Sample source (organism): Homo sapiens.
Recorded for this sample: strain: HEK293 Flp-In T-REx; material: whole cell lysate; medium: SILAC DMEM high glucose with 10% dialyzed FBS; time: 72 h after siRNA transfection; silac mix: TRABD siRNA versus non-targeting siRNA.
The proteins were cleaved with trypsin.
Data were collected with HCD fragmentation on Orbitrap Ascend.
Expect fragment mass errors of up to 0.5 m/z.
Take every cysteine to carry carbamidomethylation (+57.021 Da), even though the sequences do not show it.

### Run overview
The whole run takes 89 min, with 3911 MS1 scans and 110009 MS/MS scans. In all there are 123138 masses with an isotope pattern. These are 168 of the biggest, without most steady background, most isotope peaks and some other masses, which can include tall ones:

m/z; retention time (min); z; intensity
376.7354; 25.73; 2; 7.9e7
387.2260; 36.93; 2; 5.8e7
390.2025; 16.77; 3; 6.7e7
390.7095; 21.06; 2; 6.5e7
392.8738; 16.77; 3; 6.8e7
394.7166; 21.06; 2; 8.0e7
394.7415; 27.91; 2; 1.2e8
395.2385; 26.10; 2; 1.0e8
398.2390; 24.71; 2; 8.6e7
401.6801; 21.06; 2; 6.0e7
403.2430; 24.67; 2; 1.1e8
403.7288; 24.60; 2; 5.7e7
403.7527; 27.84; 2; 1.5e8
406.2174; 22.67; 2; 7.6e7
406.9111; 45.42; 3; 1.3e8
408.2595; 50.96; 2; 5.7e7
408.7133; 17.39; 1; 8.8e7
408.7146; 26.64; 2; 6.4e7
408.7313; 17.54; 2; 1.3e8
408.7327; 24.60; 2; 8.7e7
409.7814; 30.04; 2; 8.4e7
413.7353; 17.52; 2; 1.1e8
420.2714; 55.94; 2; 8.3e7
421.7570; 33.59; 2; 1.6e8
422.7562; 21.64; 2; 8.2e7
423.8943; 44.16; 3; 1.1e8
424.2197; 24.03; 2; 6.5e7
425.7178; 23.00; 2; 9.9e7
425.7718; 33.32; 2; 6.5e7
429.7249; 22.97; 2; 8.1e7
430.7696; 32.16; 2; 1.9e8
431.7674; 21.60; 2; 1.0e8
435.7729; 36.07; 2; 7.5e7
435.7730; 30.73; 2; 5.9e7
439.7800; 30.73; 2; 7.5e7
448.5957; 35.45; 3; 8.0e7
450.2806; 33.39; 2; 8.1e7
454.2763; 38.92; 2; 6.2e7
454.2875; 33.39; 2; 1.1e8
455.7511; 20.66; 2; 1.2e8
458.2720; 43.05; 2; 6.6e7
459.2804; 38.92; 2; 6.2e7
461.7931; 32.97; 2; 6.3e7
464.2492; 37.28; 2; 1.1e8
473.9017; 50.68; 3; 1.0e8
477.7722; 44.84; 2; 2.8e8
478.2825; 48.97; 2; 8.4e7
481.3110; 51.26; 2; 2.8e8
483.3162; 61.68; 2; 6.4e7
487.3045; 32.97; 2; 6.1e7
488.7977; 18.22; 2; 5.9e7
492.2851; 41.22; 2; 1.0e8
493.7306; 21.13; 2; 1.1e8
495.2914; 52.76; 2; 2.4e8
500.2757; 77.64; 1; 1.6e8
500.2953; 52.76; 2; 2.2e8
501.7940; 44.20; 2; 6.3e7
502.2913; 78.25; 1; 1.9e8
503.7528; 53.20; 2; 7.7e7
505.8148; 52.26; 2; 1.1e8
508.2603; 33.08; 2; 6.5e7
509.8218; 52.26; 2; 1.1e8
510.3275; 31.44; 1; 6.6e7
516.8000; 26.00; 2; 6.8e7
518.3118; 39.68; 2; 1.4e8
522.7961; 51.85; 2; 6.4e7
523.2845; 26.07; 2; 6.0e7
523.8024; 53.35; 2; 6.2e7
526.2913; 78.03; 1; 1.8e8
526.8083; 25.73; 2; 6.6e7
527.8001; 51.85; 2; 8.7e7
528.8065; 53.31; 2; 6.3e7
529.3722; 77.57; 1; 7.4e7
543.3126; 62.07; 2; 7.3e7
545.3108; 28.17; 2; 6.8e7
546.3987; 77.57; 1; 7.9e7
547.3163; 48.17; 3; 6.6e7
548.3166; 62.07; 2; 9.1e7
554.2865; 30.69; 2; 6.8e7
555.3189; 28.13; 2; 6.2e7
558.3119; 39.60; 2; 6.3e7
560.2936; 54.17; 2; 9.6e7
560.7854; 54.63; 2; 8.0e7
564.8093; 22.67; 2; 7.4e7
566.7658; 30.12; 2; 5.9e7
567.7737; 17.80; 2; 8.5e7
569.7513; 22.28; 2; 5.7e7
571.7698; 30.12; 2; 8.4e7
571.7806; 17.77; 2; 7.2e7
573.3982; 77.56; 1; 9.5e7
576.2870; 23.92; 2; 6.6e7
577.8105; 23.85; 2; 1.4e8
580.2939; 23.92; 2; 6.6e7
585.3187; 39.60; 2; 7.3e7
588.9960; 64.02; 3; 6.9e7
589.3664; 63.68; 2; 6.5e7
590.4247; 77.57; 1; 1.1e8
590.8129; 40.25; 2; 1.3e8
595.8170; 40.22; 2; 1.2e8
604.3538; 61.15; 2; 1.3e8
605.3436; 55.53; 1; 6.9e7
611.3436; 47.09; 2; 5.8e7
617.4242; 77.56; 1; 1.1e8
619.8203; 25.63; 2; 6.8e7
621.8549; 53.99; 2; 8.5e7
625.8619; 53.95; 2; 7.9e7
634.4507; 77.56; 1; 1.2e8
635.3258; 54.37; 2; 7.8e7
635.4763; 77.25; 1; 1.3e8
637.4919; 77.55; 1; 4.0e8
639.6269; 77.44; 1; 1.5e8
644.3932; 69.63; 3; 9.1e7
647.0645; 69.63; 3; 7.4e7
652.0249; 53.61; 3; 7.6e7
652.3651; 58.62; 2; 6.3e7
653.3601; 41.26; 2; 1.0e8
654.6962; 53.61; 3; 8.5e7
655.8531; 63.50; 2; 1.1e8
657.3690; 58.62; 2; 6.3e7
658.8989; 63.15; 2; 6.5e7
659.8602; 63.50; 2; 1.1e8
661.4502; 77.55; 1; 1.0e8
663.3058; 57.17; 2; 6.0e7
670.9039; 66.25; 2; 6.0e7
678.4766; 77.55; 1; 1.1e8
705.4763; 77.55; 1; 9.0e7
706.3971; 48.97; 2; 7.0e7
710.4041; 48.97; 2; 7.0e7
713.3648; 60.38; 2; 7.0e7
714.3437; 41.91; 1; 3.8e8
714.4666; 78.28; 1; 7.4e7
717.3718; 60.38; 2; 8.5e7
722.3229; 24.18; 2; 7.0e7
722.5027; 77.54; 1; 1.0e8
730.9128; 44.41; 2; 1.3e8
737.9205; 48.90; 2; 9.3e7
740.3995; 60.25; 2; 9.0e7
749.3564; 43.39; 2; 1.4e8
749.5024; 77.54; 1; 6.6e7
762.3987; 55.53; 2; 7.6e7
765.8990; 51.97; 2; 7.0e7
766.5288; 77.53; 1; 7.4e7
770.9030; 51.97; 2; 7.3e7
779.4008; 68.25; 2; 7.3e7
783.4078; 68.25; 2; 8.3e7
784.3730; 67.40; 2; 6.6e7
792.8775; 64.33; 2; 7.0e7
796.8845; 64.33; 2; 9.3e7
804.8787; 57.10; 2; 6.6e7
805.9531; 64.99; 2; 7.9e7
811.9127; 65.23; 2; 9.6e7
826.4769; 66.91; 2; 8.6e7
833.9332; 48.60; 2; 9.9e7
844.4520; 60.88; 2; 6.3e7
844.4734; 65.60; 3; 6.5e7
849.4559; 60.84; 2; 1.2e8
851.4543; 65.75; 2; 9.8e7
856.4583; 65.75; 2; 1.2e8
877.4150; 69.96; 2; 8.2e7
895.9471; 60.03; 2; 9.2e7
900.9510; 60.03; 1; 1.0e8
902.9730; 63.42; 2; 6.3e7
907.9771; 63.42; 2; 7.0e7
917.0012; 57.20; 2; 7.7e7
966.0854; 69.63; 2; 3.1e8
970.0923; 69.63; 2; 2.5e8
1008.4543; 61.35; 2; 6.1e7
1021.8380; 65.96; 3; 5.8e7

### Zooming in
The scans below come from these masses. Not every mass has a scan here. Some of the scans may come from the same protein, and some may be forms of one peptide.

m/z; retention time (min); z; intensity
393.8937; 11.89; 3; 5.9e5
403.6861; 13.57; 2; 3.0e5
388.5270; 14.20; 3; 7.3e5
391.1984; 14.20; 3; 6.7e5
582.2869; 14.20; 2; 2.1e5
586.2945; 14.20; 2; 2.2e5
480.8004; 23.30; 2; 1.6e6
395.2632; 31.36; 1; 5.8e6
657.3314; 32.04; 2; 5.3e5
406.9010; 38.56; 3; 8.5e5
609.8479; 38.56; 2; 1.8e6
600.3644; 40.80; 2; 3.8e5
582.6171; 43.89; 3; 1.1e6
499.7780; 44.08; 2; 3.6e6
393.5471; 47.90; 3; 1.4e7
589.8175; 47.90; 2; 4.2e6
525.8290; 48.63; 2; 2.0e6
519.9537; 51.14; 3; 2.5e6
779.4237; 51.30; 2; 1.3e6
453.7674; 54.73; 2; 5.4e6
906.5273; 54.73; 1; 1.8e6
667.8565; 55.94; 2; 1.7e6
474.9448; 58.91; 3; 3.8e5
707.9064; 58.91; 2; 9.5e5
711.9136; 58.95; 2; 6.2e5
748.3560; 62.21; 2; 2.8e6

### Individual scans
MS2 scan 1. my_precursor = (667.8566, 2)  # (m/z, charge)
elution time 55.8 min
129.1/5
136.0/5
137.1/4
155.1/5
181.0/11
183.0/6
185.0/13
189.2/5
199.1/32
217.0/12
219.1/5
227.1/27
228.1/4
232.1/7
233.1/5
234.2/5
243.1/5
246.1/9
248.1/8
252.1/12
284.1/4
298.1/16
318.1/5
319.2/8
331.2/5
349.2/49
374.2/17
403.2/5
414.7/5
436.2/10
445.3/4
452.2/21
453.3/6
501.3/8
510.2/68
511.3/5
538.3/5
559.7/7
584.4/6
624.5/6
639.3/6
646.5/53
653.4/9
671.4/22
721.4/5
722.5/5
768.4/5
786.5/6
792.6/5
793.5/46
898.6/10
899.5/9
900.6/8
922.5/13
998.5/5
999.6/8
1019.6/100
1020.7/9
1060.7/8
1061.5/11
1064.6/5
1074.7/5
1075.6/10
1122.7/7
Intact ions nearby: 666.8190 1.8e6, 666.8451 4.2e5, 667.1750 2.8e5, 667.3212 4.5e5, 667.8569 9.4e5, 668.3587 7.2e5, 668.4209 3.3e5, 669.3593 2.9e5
Identified fragments: y1 155.1; y2 252.1; y3 349.2; y4 436.2; y6 646.5; y7 793.5; y8 922.5; y9 1019.6; y9²⁺ 510.2; b2 217.0; b7 786.5; y3-H2O 331.2; b2-H2O 199.1; b3-H2O 298.1; b6-H2O 671.4; b7-H2O 768.4; a2 189.2; y9 13C 1020.7
Rank 1: ESVPEFPLSPPK[Label:13C(6)15N(2)]
Assignment confidence: 99%
Source protein: Stathmin (STMN1, P16949)

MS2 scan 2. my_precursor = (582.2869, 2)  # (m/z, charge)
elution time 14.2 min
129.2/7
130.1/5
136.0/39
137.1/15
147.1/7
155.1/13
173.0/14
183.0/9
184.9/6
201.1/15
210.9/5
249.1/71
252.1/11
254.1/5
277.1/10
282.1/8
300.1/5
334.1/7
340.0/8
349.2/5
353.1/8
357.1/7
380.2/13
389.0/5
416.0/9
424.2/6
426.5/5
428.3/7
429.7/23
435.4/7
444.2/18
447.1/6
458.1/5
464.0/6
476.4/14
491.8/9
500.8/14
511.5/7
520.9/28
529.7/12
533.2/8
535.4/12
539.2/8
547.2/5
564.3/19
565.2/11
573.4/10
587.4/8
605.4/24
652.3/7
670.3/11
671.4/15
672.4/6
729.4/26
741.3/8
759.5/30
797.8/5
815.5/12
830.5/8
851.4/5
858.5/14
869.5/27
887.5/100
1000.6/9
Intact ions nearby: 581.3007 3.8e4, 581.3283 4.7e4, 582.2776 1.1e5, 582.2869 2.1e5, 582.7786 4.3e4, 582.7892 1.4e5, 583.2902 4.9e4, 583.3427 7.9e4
Identified fragments: y1 147.1; y3 349.2; y5 535.4; y7 729.4; y8 830.5; y8²⁺ 416.0; y9 887.5; y10 1000.6; y10²⁺ 500.8; b2 277.1; b3 334.1; b4 435.4; b8 815.5; y1-H2O 129.2; y9-H2O 869.5; a2 249.1; precursor-H2O²⁺ 573.4
Rank 1: YIGTGHADTTK
Assignment confidence: 99%
Source protein: Splicing factor 3B subunit 5 (SF3B5, Q9BWJ5)

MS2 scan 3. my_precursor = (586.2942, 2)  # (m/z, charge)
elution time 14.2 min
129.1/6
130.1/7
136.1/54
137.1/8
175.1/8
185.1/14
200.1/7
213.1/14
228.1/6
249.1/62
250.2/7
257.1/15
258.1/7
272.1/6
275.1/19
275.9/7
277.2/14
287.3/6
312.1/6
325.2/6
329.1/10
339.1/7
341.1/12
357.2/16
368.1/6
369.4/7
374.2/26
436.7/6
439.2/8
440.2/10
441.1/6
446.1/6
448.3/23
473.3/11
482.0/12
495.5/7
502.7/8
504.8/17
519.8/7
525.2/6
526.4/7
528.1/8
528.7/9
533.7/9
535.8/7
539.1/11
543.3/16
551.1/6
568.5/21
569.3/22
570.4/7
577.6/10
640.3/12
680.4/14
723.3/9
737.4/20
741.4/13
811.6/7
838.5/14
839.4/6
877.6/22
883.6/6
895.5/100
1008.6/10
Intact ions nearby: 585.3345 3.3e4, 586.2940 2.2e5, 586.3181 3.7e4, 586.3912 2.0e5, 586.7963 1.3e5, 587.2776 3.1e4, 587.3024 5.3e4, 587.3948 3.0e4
Against scan 2, this peptide measures about 8.01 Da heavier. Recurring here: that scan's b2. Moved by the same mass: that scan's y3 to 357.2, y5 to 543.3, y7 to 737.4, y8 to 838.5, y9 to 895.5.
Identified fragments: y3 357.2; y5 543.3; y6 680.4; y7 737.4; y7²⁺ 369.4; y8 838.5; y9 895.5; y9²⁺ 448.3; y10 1008.6; y10²⁺ 504.8; b2 277.2; y5-NH3 526.4; y9-H2O 877.6; a2 249.1; precursor-H2O²⁺ 577.6; y8 13C 839.4
Rank 1: YIGTGHADTTK[Label:13C(6)15N(2)]
Assignment confidence: 99%
Source protein: Splicing factor 3B subunit 5 (SF3B5, Q9BWJ5)

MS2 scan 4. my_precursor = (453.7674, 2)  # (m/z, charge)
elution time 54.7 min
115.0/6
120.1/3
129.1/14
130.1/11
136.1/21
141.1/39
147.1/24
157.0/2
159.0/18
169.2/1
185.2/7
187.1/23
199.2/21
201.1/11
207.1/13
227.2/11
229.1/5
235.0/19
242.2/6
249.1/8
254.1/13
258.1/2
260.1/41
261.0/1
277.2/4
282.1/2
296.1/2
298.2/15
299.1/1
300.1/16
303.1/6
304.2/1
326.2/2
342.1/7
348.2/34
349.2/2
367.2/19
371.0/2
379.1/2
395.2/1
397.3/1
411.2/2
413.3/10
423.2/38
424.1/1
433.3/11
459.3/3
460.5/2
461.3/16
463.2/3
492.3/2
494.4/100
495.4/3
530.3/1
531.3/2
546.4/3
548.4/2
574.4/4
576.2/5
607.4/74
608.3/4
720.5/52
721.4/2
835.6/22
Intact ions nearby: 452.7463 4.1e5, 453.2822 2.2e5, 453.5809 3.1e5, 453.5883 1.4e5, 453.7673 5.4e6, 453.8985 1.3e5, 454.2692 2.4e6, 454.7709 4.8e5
Identified fragments: y1 147.1; y2 260.1; y3 423.2; y4 494.4; y5 607.4; y6 720.5; y7 835.6; b2 187.1; b3 300.1; b4 413.3; y1-H2O 129.1; y2-H2O 242.2; a2 159.0; imm(Y) 136.1; y3 13C 424.1; y4 13C 495.4; y5 13C 608.3; y6 13C 721.4
Rank 1: ADLIAYLK
Assignment confidence: 99%
Source protein: Cytochrome c (CYCS, P99999)

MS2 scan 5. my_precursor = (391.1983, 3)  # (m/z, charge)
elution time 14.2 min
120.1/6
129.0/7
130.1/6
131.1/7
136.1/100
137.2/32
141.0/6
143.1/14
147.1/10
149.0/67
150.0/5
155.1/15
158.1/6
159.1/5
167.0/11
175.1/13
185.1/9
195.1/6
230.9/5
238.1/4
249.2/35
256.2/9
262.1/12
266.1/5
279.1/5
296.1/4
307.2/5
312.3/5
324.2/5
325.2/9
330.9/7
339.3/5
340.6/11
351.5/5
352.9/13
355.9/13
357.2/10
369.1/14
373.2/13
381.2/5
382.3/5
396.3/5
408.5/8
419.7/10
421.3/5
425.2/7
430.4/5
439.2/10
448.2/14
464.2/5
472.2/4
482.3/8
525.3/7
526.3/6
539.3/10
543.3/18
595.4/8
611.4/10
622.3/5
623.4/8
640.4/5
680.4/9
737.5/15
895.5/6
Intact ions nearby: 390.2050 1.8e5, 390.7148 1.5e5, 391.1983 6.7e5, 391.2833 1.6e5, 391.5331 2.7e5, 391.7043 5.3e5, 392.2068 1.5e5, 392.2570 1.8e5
Same neutral mass as scan 3, in a different charge state and at about the same time. Recurring here: that scan's y3, y5, y6, y7, y7²⁺, y9 and y9²⁺.
Identified fragments: y1 155.1; y2 256.2; y3 357.2; y4 472.2; y5 543.3; y6 680.4; y6²⁺ 340.6; y7 737.5; y7²⁺ 369.1; y8²⁺ 419.7; y9 895.5; y9²⁺ 448.2; b8²⁺ 408.5; b6-H2O 611.4; a2 249.2; imm(Y) 136.1
Rank 1: YIGTGHADTTK[Label:13C(6)15N(2)]
Assignment confidence: 99%
Source protein: Splicing factor 3B subunit 5 (SF3B5, Q9BWJ5)

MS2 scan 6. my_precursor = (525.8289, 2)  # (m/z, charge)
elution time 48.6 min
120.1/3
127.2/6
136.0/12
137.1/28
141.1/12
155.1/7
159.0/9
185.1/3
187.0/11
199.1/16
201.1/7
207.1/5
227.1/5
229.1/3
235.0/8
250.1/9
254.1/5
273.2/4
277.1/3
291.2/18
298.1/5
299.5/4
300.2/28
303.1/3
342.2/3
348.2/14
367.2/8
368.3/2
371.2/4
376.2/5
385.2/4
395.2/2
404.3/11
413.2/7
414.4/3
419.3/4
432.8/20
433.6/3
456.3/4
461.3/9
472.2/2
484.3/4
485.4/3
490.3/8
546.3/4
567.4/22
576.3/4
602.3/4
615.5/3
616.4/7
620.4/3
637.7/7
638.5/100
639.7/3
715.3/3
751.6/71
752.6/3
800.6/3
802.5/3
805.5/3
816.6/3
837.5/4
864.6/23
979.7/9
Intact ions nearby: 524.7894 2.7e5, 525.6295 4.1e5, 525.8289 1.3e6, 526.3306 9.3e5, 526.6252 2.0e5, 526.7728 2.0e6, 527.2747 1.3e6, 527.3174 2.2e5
Against scan 4, this peptide measures about 144.12 Da heavier. Recurring here: that scan's b2, b3 and b4. Shifted by that mass: that scan's y1 to 291.2 (y2 here), y2 to 404.3 (y3 here), y3 to 567.4 (y4 here), y4 to 638.5 (y5 here), y5 to 751.6 (y6 here).
Identified fragments: y1 155.1; y2 291.2; y3 404.3; y4 567.4; y5 638.5; y6 751.6; y7 864.6; y7²⁺ 432.8; y8 979.7; b2 187.0; b3 300.2; b4 413.2; b5 484.3; y1-H2O 137.1; y2-H2O 273.2; b4-H2O 395.2; a2 159.0; imm(Y) 136.0; y5 13C 639.7; y6 13C 752.6
Rank 1: ADLIAYLK[Label:13C(6)15N(2)]K[Label:13C(6)15N(2)]
Assignment confidence: 99%
Source protein: Cytochrome c (CYCS, P99999)

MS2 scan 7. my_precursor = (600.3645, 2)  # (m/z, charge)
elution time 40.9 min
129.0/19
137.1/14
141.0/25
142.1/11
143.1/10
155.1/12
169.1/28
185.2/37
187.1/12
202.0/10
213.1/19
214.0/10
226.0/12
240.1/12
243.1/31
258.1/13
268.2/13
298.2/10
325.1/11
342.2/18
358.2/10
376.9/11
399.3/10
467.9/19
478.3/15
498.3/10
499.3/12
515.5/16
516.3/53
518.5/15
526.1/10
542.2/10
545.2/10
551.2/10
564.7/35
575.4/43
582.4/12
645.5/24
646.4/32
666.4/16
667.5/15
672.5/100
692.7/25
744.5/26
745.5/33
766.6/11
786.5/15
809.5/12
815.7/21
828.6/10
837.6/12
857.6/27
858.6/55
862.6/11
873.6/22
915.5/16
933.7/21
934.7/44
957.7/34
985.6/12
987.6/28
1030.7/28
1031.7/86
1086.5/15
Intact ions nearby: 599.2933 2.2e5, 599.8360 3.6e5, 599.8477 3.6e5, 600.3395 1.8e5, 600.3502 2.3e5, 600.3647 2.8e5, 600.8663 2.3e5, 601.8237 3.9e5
Identified fragments: y1 155.1; y2 268.2; y4 478.3; y5 575.4; y6 672.5; y7 786.5; y8 873.6; y9 987.6; b2 213.1; b9-NH3 915.5; a2 185.2
Rank 1: VLNSNPPPIIK[Label:13C(6)15N(2)]
Assignment confidence: 99%
Source protein: Nucleoporin NDC1 (NDC1, Q9BTX1)

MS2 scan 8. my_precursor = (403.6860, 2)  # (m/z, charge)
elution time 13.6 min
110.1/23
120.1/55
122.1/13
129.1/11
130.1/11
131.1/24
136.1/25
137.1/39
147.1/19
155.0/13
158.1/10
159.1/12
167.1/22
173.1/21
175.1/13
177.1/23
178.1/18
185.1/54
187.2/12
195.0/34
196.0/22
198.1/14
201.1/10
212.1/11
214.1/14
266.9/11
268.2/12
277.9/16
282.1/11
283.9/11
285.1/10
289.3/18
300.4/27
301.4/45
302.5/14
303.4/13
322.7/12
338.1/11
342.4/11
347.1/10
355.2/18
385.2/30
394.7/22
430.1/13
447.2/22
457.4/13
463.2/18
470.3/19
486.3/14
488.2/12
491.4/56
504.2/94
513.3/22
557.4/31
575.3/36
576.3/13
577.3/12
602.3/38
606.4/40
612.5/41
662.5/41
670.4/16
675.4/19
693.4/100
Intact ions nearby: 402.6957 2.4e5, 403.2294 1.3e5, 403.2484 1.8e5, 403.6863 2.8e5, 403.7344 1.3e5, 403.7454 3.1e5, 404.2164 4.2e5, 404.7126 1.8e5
Identified fragments: y1 185.1; y3 447.2; y4 504.2; y5 575.3; y6 662.5; y1-H2O 167.1; y4-H2O 486.3; b3-H2O 214.1; precursor-H2O²⁺ 394.7; imm(F) 120.1; y5 13C 576.3
Rank 1: GSSAGFDR[Label:13C(6)15N(4)]
Assignment confidence: 99%
Source protein: Proteasome subunit alpha type-6 (PSMA6, P60900)

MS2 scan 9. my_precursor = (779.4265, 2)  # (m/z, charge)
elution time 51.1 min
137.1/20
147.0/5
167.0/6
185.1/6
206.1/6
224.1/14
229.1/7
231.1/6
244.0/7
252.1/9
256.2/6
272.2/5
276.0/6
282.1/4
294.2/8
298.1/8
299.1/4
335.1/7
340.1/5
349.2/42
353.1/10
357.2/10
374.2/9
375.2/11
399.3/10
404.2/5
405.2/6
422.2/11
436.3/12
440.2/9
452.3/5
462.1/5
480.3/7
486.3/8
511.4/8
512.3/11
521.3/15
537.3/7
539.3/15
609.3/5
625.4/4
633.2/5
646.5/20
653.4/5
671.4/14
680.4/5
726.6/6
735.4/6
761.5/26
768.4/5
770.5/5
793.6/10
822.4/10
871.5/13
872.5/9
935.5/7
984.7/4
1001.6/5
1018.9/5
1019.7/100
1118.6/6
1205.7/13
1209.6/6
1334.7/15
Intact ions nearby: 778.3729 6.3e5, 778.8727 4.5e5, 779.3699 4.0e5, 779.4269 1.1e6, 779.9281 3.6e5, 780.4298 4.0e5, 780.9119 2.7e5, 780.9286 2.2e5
Compared with scan 1, this peptide measures about 223.14 Da heavier. Shared peaks include scan 1's y2, y3, y4, y6, y7 and y9. Shifted by that mass: scan 1's b2 to 440.2 (b4 here).
Identified fragments: y2 252.1; y3 349.2; y4 436.3; y6 646.5; y7 793.6; y9 1019.7; y10 1118.6; y11 1205.7; y12 1334.7; b2 224.1; b3 353.1; b4 440.2; b5 539.3; b11 1209.6; y1-H2O 137.1; y9-H2O 1001.6; b2-H2O 206.1; b3-H2O 335.1; b4-H2O 422.2; b5-H2O 521.3; a5 511.4; precursor-H2O²⁺ 770.5
Rank 1: SK[Label:13C(6)15N(2)]ESVPEFPLSPPK[Label:13C(6)15N(2)]
Assignment confidence: 99%
Source protein: Stathmin (STMN1, P16949)

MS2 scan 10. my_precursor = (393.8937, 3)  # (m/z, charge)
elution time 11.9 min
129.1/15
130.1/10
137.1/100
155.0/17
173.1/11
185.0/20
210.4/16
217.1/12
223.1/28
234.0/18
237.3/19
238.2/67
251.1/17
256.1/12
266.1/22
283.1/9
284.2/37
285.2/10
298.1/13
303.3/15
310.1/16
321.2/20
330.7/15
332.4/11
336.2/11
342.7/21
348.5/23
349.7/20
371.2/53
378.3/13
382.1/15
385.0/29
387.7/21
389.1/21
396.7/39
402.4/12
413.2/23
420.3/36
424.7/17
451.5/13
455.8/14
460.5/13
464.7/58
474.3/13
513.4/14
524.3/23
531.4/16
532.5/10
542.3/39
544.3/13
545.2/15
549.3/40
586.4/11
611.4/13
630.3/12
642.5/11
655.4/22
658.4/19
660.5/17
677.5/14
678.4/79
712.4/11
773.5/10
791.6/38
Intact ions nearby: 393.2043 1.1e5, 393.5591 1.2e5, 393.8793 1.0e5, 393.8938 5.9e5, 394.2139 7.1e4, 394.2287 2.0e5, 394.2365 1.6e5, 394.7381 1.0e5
Identified fragments: y2 321.2; y3 420.3; y4 549.3; y5 678.4; y6 791.6; y7²⁺ 464.7; b8²⁺ 513.4; y1-H2O 137.1; b3-H2O 371.2
Rank 1: DK[Label:13C(6)15N(2)]HIEEVR[Label:13C(6)15N(4)]K[Label:13C(6)15N(2)]
Assignment confidence: 99%
Source protein: Stathmin (STMN1, P16949)

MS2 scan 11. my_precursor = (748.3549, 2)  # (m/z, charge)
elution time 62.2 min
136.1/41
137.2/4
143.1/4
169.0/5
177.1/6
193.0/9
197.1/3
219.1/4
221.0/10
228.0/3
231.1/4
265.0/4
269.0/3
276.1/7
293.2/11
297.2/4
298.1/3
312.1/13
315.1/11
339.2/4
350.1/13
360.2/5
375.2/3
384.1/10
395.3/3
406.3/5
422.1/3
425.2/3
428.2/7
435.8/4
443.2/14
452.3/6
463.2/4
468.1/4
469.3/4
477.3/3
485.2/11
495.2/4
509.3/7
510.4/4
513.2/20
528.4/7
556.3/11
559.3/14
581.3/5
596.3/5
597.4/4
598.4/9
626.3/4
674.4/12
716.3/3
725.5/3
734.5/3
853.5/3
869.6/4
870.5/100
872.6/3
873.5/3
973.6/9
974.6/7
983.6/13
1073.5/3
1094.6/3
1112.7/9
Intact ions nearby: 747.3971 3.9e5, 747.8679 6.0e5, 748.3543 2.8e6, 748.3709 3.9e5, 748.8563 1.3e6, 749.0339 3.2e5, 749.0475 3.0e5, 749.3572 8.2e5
Identified fragments: y2 315.1; y3 428.2; y4 559.3; y5 674.4; y7 870.5; y7²⁺ 435.8; y8 983.6; y9 1112.7; b2 221.0; b3 384.1; b4 513.2; b5 626.3; y2-H2O 297.2; y7-NH3 853.5; y9-H2O 1094.6; b4-H2O 495.2; a2 193.0; a4 485.2; a5 598.4
Rank 1: YGYEIPVDMLCK[Label:13C(6)15N(2)]
Assignment confidence: 99%
Source protein: Proteasome subunit alpha type-6 (PSMA6, P60900)

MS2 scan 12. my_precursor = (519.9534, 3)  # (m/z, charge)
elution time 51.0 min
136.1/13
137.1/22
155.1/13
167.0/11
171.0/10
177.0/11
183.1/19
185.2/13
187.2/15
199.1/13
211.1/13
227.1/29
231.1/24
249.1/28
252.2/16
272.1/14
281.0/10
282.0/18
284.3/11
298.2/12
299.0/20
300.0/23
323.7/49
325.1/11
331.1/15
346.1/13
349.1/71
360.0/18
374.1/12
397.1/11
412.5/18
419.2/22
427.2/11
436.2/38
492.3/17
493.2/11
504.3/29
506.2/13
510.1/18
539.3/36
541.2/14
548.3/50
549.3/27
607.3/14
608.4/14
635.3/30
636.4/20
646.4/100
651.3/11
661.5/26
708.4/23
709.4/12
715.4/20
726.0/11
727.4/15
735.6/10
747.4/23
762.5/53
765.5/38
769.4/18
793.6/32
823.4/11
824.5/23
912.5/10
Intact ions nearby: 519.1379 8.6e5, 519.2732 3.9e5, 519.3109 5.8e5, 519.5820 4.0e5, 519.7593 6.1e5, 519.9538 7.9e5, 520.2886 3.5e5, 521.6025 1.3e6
The same neutral mass as scan 9, in a different charge state and at about the same time. The peaks in common include scan 9's b5, y2, y3, y4, y6 and y7.
Identified fragments: y1 155.1; y2 252.2; y3 349.1; y4 436.2; y5 549.3; y6 646.4; y6²⁺ 323.7; y7 793.6; b5 539.3; b7 765.5; b8 912.5; y1-H2O 137.1; y4-NH3 419.2
Rank 1: SK[Label:13C(6)15N(2)]ESVPEFPLSPPK[Label:13C(6)15N(2)]
Assignment confidence: 99%
Source protein: Stathmin (STMN1, P16949)

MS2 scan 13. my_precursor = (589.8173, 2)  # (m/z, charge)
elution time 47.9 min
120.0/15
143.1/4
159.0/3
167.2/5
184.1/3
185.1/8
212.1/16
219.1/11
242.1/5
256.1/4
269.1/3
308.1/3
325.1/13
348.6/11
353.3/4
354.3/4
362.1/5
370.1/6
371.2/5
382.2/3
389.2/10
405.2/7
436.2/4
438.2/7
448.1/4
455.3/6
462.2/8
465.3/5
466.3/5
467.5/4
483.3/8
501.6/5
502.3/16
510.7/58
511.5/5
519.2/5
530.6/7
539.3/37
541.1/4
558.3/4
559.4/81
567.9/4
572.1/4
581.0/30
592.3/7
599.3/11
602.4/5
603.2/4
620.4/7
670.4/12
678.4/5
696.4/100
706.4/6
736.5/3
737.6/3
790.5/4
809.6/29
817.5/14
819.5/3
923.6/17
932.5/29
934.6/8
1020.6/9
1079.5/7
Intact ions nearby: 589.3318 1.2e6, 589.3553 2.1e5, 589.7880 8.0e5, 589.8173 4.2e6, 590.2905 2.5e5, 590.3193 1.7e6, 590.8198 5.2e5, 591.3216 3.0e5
Identified fragments: y1 185.1; y3 389.2; y4 502.3; y5 559.4; y6 696.4; y6²⁺ 348.6; y7 809.6; y7²⁺ 405.2; y8 923.6; y8²⁺ 462.2; y9 1020.6; y9²⁺ 510.7; y10²⁺ 539.3; b2 159.0; b3 256.1; b4 370.1; b5 483.3; b6 620.4; b8 790.5; y1-H2O 167.2; y6-H2O 678.4; b4-NH3 353.3; b5-H2O 465.3; b5-NH3 466.3; b6-H2O 602.4; a5 455.3; a6 592.3; precursor-H2O²⁺ 581.0; imm(F) 120.0
Rank 1: TGPNLHGLFGR[Label:13C(6)15N(4)]
Assignment confidence: 99%
Source protein: Cytochrome c (CYCS, P99999)

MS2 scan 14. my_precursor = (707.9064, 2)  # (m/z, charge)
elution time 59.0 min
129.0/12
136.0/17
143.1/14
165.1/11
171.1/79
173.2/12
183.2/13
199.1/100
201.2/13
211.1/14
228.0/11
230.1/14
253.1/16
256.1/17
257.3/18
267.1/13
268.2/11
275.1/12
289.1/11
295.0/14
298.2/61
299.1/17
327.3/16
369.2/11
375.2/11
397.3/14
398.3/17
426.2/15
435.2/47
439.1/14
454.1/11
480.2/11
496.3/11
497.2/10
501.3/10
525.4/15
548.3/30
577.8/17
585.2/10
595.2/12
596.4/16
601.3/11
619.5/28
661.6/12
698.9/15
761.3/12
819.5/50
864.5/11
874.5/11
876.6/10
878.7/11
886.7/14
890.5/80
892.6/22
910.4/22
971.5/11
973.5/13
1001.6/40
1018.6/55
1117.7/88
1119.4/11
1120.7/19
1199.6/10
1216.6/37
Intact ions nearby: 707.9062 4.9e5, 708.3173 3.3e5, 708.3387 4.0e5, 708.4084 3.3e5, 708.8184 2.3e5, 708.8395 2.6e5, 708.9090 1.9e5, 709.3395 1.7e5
Identified fragments: y2 275.1; y3 435.2; y4 548.3; y5 619.5; y7 819.5; y8 890.5; y9 1018.6; y10 1117.7; y11 1216.6; b2 199.1; b3 298.2; b4 397.3; b5 525.4; b6 596.4; y1-H2O 129.0; y5-H2O 601.3; y9-NH3 1001.6; a2 171.1; a4 369.2; precursor-H2O²⁺ 698.9
Rank 1: VVVVQAISALCQK
Assignment confidence: 99%
Source protein: Coatomer subunit gamma-1 (COPG1, Q9Y678) (or a close relative)

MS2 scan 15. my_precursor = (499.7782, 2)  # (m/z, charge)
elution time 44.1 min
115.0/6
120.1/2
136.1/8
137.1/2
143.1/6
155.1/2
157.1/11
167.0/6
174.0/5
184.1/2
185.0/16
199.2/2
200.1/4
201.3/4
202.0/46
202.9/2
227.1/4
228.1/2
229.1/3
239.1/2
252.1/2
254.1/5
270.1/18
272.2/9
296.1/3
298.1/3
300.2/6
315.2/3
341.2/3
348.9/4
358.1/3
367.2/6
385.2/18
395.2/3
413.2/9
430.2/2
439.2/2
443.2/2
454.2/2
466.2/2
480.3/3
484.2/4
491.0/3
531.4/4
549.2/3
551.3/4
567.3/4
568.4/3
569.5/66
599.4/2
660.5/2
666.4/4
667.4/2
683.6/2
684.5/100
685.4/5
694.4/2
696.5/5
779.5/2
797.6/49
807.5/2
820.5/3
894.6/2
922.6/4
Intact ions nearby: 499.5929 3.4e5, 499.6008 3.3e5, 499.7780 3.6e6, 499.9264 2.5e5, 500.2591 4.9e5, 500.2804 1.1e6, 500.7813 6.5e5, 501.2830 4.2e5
Identified fragments: y2 272.2; y3 385.2; y5 569.5; y6 684.5; y7 797.6; b2 202.0; b3 315.2; b4 430.2; y1-H2O 167.0; y2-H2O 254.1; y3-H2O 367.2; y4-H2O 480.3; y5-H2O 551.3; y6-H2O 666.4; y7-H2O 779.5; b2-H2O 184.1; b3-NH3 298.1; b4-NH3 413.2; b5-NH3 484.2; a2 174.0; y1 or b2-NH3 185.0; y6 13C 685.4
Rank 1: SNIDALLSR[Label:13C(6)15N(4)]
Assignment confidence: 99%
Source protein: RNA-binding protein Raly (RALY, Q9UKM9)

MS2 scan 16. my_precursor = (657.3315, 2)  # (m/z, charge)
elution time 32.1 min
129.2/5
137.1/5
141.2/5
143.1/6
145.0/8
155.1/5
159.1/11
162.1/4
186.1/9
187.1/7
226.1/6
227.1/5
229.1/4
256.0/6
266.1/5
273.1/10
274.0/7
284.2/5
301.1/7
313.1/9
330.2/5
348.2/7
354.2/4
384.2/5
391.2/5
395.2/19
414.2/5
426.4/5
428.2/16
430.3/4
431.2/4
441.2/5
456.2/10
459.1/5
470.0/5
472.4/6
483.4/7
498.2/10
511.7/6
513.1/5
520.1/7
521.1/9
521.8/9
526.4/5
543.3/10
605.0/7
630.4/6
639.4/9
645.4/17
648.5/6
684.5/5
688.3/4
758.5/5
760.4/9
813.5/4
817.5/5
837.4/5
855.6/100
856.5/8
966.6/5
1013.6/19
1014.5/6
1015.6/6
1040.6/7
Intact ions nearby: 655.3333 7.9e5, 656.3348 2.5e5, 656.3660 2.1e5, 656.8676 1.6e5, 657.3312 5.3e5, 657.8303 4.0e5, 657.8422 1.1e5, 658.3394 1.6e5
Identified fragments: y1 155.1; y2 226.1; y4 384.2; y5 498.2; y6 645.4; y7 758.5; y8 855.6; y8²⁺ 428.2; y10 1040.6; y10²⁺ 521.1; b5 459.1; y1-H2O 137.1; y8-H2O 837.4; y9-NH3 966.6; b3-H2O 256.0; b5-H2O 441.2; a2 159.1; a5 431.2; y3 or b4-H2O 313.1; y8 13C 856.5
Rank 1: DASGQPIFNASAK[Label:13C(6)15N(2)]
Assignment confidence: 99%
Source protein: NF-kappa-B-repressing factor (NKRF, O15226)

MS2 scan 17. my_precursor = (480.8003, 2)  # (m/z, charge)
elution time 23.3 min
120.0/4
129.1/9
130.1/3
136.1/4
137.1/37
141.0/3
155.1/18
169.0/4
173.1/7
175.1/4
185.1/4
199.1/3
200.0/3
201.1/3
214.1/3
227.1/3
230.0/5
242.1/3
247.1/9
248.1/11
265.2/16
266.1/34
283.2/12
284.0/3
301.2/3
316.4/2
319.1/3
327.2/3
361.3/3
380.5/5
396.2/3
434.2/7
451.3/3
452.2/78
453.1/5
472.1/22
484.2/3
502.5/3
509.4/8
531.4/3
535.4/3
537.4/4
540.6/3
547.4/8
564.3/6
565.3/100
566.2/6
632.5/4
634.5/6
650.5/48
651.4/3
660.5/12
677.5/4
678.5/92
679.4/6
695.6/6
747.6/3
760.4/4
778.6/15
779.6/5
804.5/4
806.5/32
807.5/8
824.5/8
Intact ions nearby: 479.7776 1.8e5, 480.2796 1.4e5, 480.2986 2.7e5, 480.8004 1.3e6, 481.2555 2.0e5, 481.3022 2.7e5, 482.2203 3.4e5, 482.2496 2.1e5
Identified fragments: y1 155.1; y2 283.2; y4 509.4; b4 452.2; b5 565.3; b6 678.5; b7 806.5; y1-H2O 137.1; y2-H2O 265.2; b4-H2O 434.2; b5-H2O 547.4; b6-H2O 660.5; a5 537.4; precursor-H2O²⁺ 472.1; b4 13C 453.1; b5 13C 566.2; b6 13C 679.4; b7 13C 807.5
Rank 1: R[Label:13C(6)15N(4)]AVDLIQK[Label:13C(6)15N(2)]
Assignment confidence: 99%
Source protein: Flap endonuclease 1 (FEN1, P39748)

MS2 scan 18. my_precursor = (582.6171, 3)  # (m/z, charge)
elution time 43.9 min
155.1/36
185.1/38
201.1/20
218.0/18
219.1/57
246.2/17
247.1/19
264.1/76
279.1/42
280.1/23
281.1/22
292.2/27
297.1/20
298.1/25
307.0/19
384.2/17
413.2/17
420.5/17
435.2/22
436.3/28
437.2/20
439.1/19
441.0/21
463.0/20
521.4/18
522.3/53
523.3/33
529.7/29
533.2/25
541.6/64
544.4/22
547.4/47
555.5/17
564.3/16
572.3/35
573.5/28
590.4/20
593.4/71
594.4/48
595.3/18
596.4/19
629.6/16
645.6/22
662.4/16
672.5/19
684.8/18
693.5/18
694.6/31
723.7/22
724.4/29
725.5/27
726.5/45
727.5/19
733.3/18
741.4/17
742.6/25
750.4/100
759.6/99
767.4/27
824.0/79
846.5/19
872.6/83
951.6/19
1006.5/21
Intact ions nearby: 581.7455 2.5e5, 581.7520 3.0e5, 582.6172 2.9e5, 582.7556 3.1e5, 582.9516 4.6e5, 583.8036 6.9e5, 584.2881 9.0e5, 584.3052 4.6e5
Identified fragments: y1 155.1; y5 533.2; y6 662.4; y7 733.3; y8 846.5; y9 1006.5; y10²⁺ 572.3; y11³⁺ 420.5; y13²⁺ 750.4; y14²⁺ 824.0; b2 247.1; a2 219.1
Rank 1: VFLQDHCLAEGYGTK[Label:13C(6)15N(2)]
Assignment confidence: 99%
Source protein: NF-kappa-B-repressing factor (NKRF, O15226)

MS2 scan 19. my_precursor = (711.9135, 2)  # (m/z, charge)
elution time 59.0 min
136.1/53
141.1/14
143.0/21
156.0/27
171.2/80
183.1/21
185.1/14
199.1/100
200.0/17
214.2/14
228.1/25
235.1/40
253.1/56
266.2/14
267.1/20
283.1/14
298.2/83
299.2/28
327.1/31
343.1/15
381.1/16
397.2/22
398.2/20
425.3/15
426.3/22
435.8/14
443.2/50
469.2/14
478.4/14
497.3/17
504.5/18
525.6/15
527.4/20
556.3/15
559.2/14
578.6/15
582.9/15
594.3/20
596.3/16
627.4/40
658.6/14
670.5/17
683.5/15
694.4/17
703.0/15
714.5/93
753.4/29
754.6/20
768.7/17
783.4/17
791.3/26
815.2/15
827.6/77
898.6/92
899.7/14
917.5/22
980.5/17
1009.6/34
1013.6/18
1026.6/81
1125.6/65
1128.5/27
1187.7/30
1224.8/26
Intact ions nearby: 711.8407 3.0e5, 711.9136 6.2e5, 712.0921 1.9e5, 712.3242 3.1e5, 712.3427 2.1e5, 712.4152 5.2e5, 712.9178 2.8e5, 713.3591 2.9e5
Relative to scan 14, this peptide measures about 8.01 Da heavier. Shared peaks include scan 14's b2, b3 and b6. Moved by the same mass: that scan's y2 to 283.1, y3 to 443.2, y4 to 556.3, y5 to 627.4, y7 to 827.6.
Identified fragments: y2 283.1; y3 443.2; y4 556.3; y5 627.4; y6 714.5; y7 827.6; y8 898.6; y9 1026.6; y10 1125.6; y11 1224.8; b2 199.1; b3 298.2; b6 596.3; b10 980.5; y2-NH3 266.2; y3-H2O 425.3; y3-NH3 426.3; y9-NH3 1009.6; a2 171.2; a5 497.3; precursor-H2O²⁺ 703.0; y8 13C 899.7
Rank 1: VVVVQAISALCQK[Label:13C(6)15N(2)]
Assignment confidence: 99%
Source protein: Coatomer subunit gamma-1 (COPG1, Q9Y678) (or a close relative)

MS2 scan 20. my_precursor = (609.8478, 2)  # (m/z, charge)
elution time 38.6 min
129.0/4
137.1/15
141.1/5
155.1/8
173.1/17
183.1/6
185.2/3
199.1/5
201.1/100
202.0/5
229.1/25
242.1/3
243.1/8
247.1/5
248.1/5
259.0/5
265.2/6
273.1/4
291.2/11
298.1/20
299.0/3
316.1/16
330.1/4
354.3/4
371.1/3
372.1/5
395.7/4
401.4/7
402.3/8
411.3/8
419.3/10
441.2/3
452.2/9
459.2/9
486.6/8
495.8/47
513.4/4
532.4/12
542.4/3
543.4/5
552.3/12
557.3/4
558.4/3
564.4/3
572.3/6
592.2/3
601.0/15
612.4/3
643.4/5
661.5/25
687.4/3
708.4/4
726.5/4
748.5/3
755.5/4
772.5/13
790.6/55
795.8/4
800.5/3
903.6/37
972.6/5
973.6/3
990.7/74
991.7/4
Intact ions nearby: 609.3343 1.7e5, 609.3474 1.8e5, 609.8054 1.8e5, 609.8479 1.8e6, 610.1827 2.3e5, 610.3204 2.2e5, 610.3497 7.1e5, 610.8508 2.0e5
Identified fragments: y1 155.1; y2 291.2; y3 419.3; y4 532.4; y5 661.5; y6 790.6; y7 903.6; y7²⁺ 452.2; y8 990.7; y8²⁺ 495.8; y9²⁺ 552.3; b2 229.1; b3 316.1; b6 687.4; b7 800.5; y1-H2O 137.1; y3-NH3 402.3; y5-H2O 643.4; y8-H2O 972.6; b3-H2O 298.1; b4-H2O 411.3; a2 201.1; y6-H2O or a7 772.5; precursor-H2O²⁺ 601.0; y8 13C 991.7
Rank 1: DLSLEEIQK[Label:13C(6)15N(2)]K[Label:13C(6)15N(2)]
Assignment confidence: 99%
Source protein: Stathmin (STMN1, P16949) (or a close relative)

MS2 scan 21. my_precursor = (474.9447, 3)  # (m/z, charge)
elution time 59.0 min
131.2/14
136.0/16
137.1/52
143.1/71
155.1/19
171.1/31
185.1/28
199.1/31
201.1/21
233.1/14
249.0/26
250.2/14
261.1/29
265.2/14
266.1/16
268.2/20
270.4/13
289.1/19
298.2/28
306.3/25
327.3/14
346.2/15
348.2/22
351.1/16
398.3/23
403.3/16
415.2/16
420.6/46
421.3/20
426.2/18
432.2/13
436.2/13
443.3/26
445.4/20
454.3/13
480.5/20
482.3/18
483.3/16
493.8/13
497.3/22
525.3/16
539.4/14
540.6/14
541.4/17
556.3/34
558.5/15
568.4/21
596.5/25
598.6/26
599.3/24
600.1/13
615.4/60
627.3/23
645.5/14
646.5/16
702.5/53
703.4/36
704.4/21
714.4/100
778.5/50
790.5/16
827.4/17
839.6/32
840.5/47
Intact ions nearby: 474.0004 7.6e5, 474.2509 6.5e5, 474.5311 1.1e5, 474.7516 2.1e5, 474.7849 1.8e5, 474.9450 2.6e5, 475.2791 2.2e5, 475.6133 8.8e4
Same neutral mass as scan 19, in a different charge state and at about the same time. Shared peaks include scan 19's b2, b3, b6, y3, y4, y5, y6 and y7.
Identified fragments: y1 155.1; y3 443.3; y4 556.3; y5 627.3; y6 714.4; y7 827.4; b2 199.1; b3 298.2; b5 525.3; b6 596.5; y1-H2O 137.1; y2-H2O 265.2; y3-NH3 426.2; b8-H2O 778.5; a2 171.1
Rank 1: VVVVQAISALCQK[Label:13C(6)15N(2)]
Assignment confidence: 99%
Source protein: Coatomer subunit gamma-1 (COPG1, Q9Y678) (or a close relative)

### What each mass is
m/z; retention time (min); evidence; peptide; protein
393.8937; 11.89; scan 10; DK[Label:13C(6)15N(2)]HIEEVR[Label:13C(6)15N(4)]K[Label:13C(6)15N(2)]; STMN1
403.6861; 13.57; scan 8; GSSAGFDR[Label:13C(6)15N(4)]; PSMA6
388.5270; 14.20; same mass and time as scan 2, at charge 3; YIGTGHADTTK; SF3B5
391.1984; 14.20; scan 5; YIGTGHADTTK[Label:13C(6)15N(2)]; SF3B5
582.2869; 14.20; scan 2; YIGTGHADTTK; SF3B5
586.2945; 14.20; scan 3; YIGTGHADTTK[Label:13C(6)15N(2)]; SF3B5
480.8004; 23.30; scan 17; R[Label:13C(6)15N(4)]AVDLIQK[Label:13C(6)15N(2)]; FEN1
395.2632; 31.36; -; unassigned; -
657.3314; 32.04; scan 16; DASGQPIFNASAK[Label:13C(6)15N(2)]; NKRF
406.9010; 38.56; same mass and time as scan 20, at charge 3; DLSLEEIQK[Label:13C(6)15N(2)]K[Label:13C(6)15N(2)]; STMN1 (or a close relative)
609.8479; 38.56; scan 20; DLSLEEIQK[Label:13C(6)15N(2)]K[Label:13C(6)15N(2)]; STMN1 (or a close relative)
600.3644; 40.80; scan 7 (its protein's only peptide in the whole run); VLNSNPPPIIK[Label:13C(6)15N(2)]; NDC1 (rests on one peptide)
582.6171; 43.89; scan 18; VFLQDHCLAEGYGTK[Label:13C(6)15N(2)]; NKRF
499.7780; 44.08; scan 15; SNIDALLSR[Label:13C(6)15N(4)]; RALY
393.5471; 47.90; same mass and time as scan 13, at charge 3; TGPNLHGLFGR[Label:13C(6)15N(4)]; CYCS
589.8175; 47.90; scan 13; TGPNLHGLFGR[Label:13C(6)15N(4)]; CYCS
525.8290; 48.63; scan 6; ADLIAYLK[Label:13C(6)15N(2)]K[Label:13C(6)15N(2)]; CYCS
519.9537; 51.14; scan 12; SK[Label:13C(6)15N(2)]ESVPEFPLSPPK[Label:13C(6)15N(2)]; STMN1
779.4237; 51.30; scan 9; SK[Label:13C(6)15N(2)]ESVPEFPLSPPK[Label:13C(6)15N(2)]; STMN1
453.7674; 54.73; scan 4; ADLIAYLK; CYCS
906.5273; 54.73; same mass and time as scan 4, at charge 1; ADLIAYLK; CYCS
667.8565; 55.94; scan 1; ESVPEFPLSPPK[Label:13C(6)15N(2)]; STMN1
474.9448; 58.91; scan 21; VVVVQAISALCQK[Label:13C(6)15N(2)]; COPG1 (or a close relative)
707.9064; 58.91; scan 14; VVVVQAISALCQK; COPG1 (or a close relative)
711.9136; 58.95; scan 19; VVVVQAISALCQK[Label:13C(6)15N(2)]; COPG1 (or a close relative)
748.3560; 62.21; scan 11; YGYEIPVDMLCK[Label:13C(6)15N(2)]; PSMA6

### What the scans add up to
- Scans 1, 9, 10, 12 and 20: 4 peptides of Stathmin (STMN1, P16949). These scans cover residues 28-41, 44-53 and 127-135 of its 149 residues. 1 of the peptides could also come from a close relative.
- Scans 4, 6 and 13: 3 peptides of Cytochrome c (CYCS, P99999). These scans cover residues 29-39 and 93-101 of its 105 residues.
- Scans 8 and 11: 2 peptides of Proteasome subunit alpha type-6 (PSMA6, P60900). These scans cover residues 4-11 and 105-116 of its 246 residues.
- Scans 16 and 18: 2 peptides of NF-kappa-B-repressing factor (NKRF, O15226). These scans cover residues 323-335 and 380-394 of its 690 residues.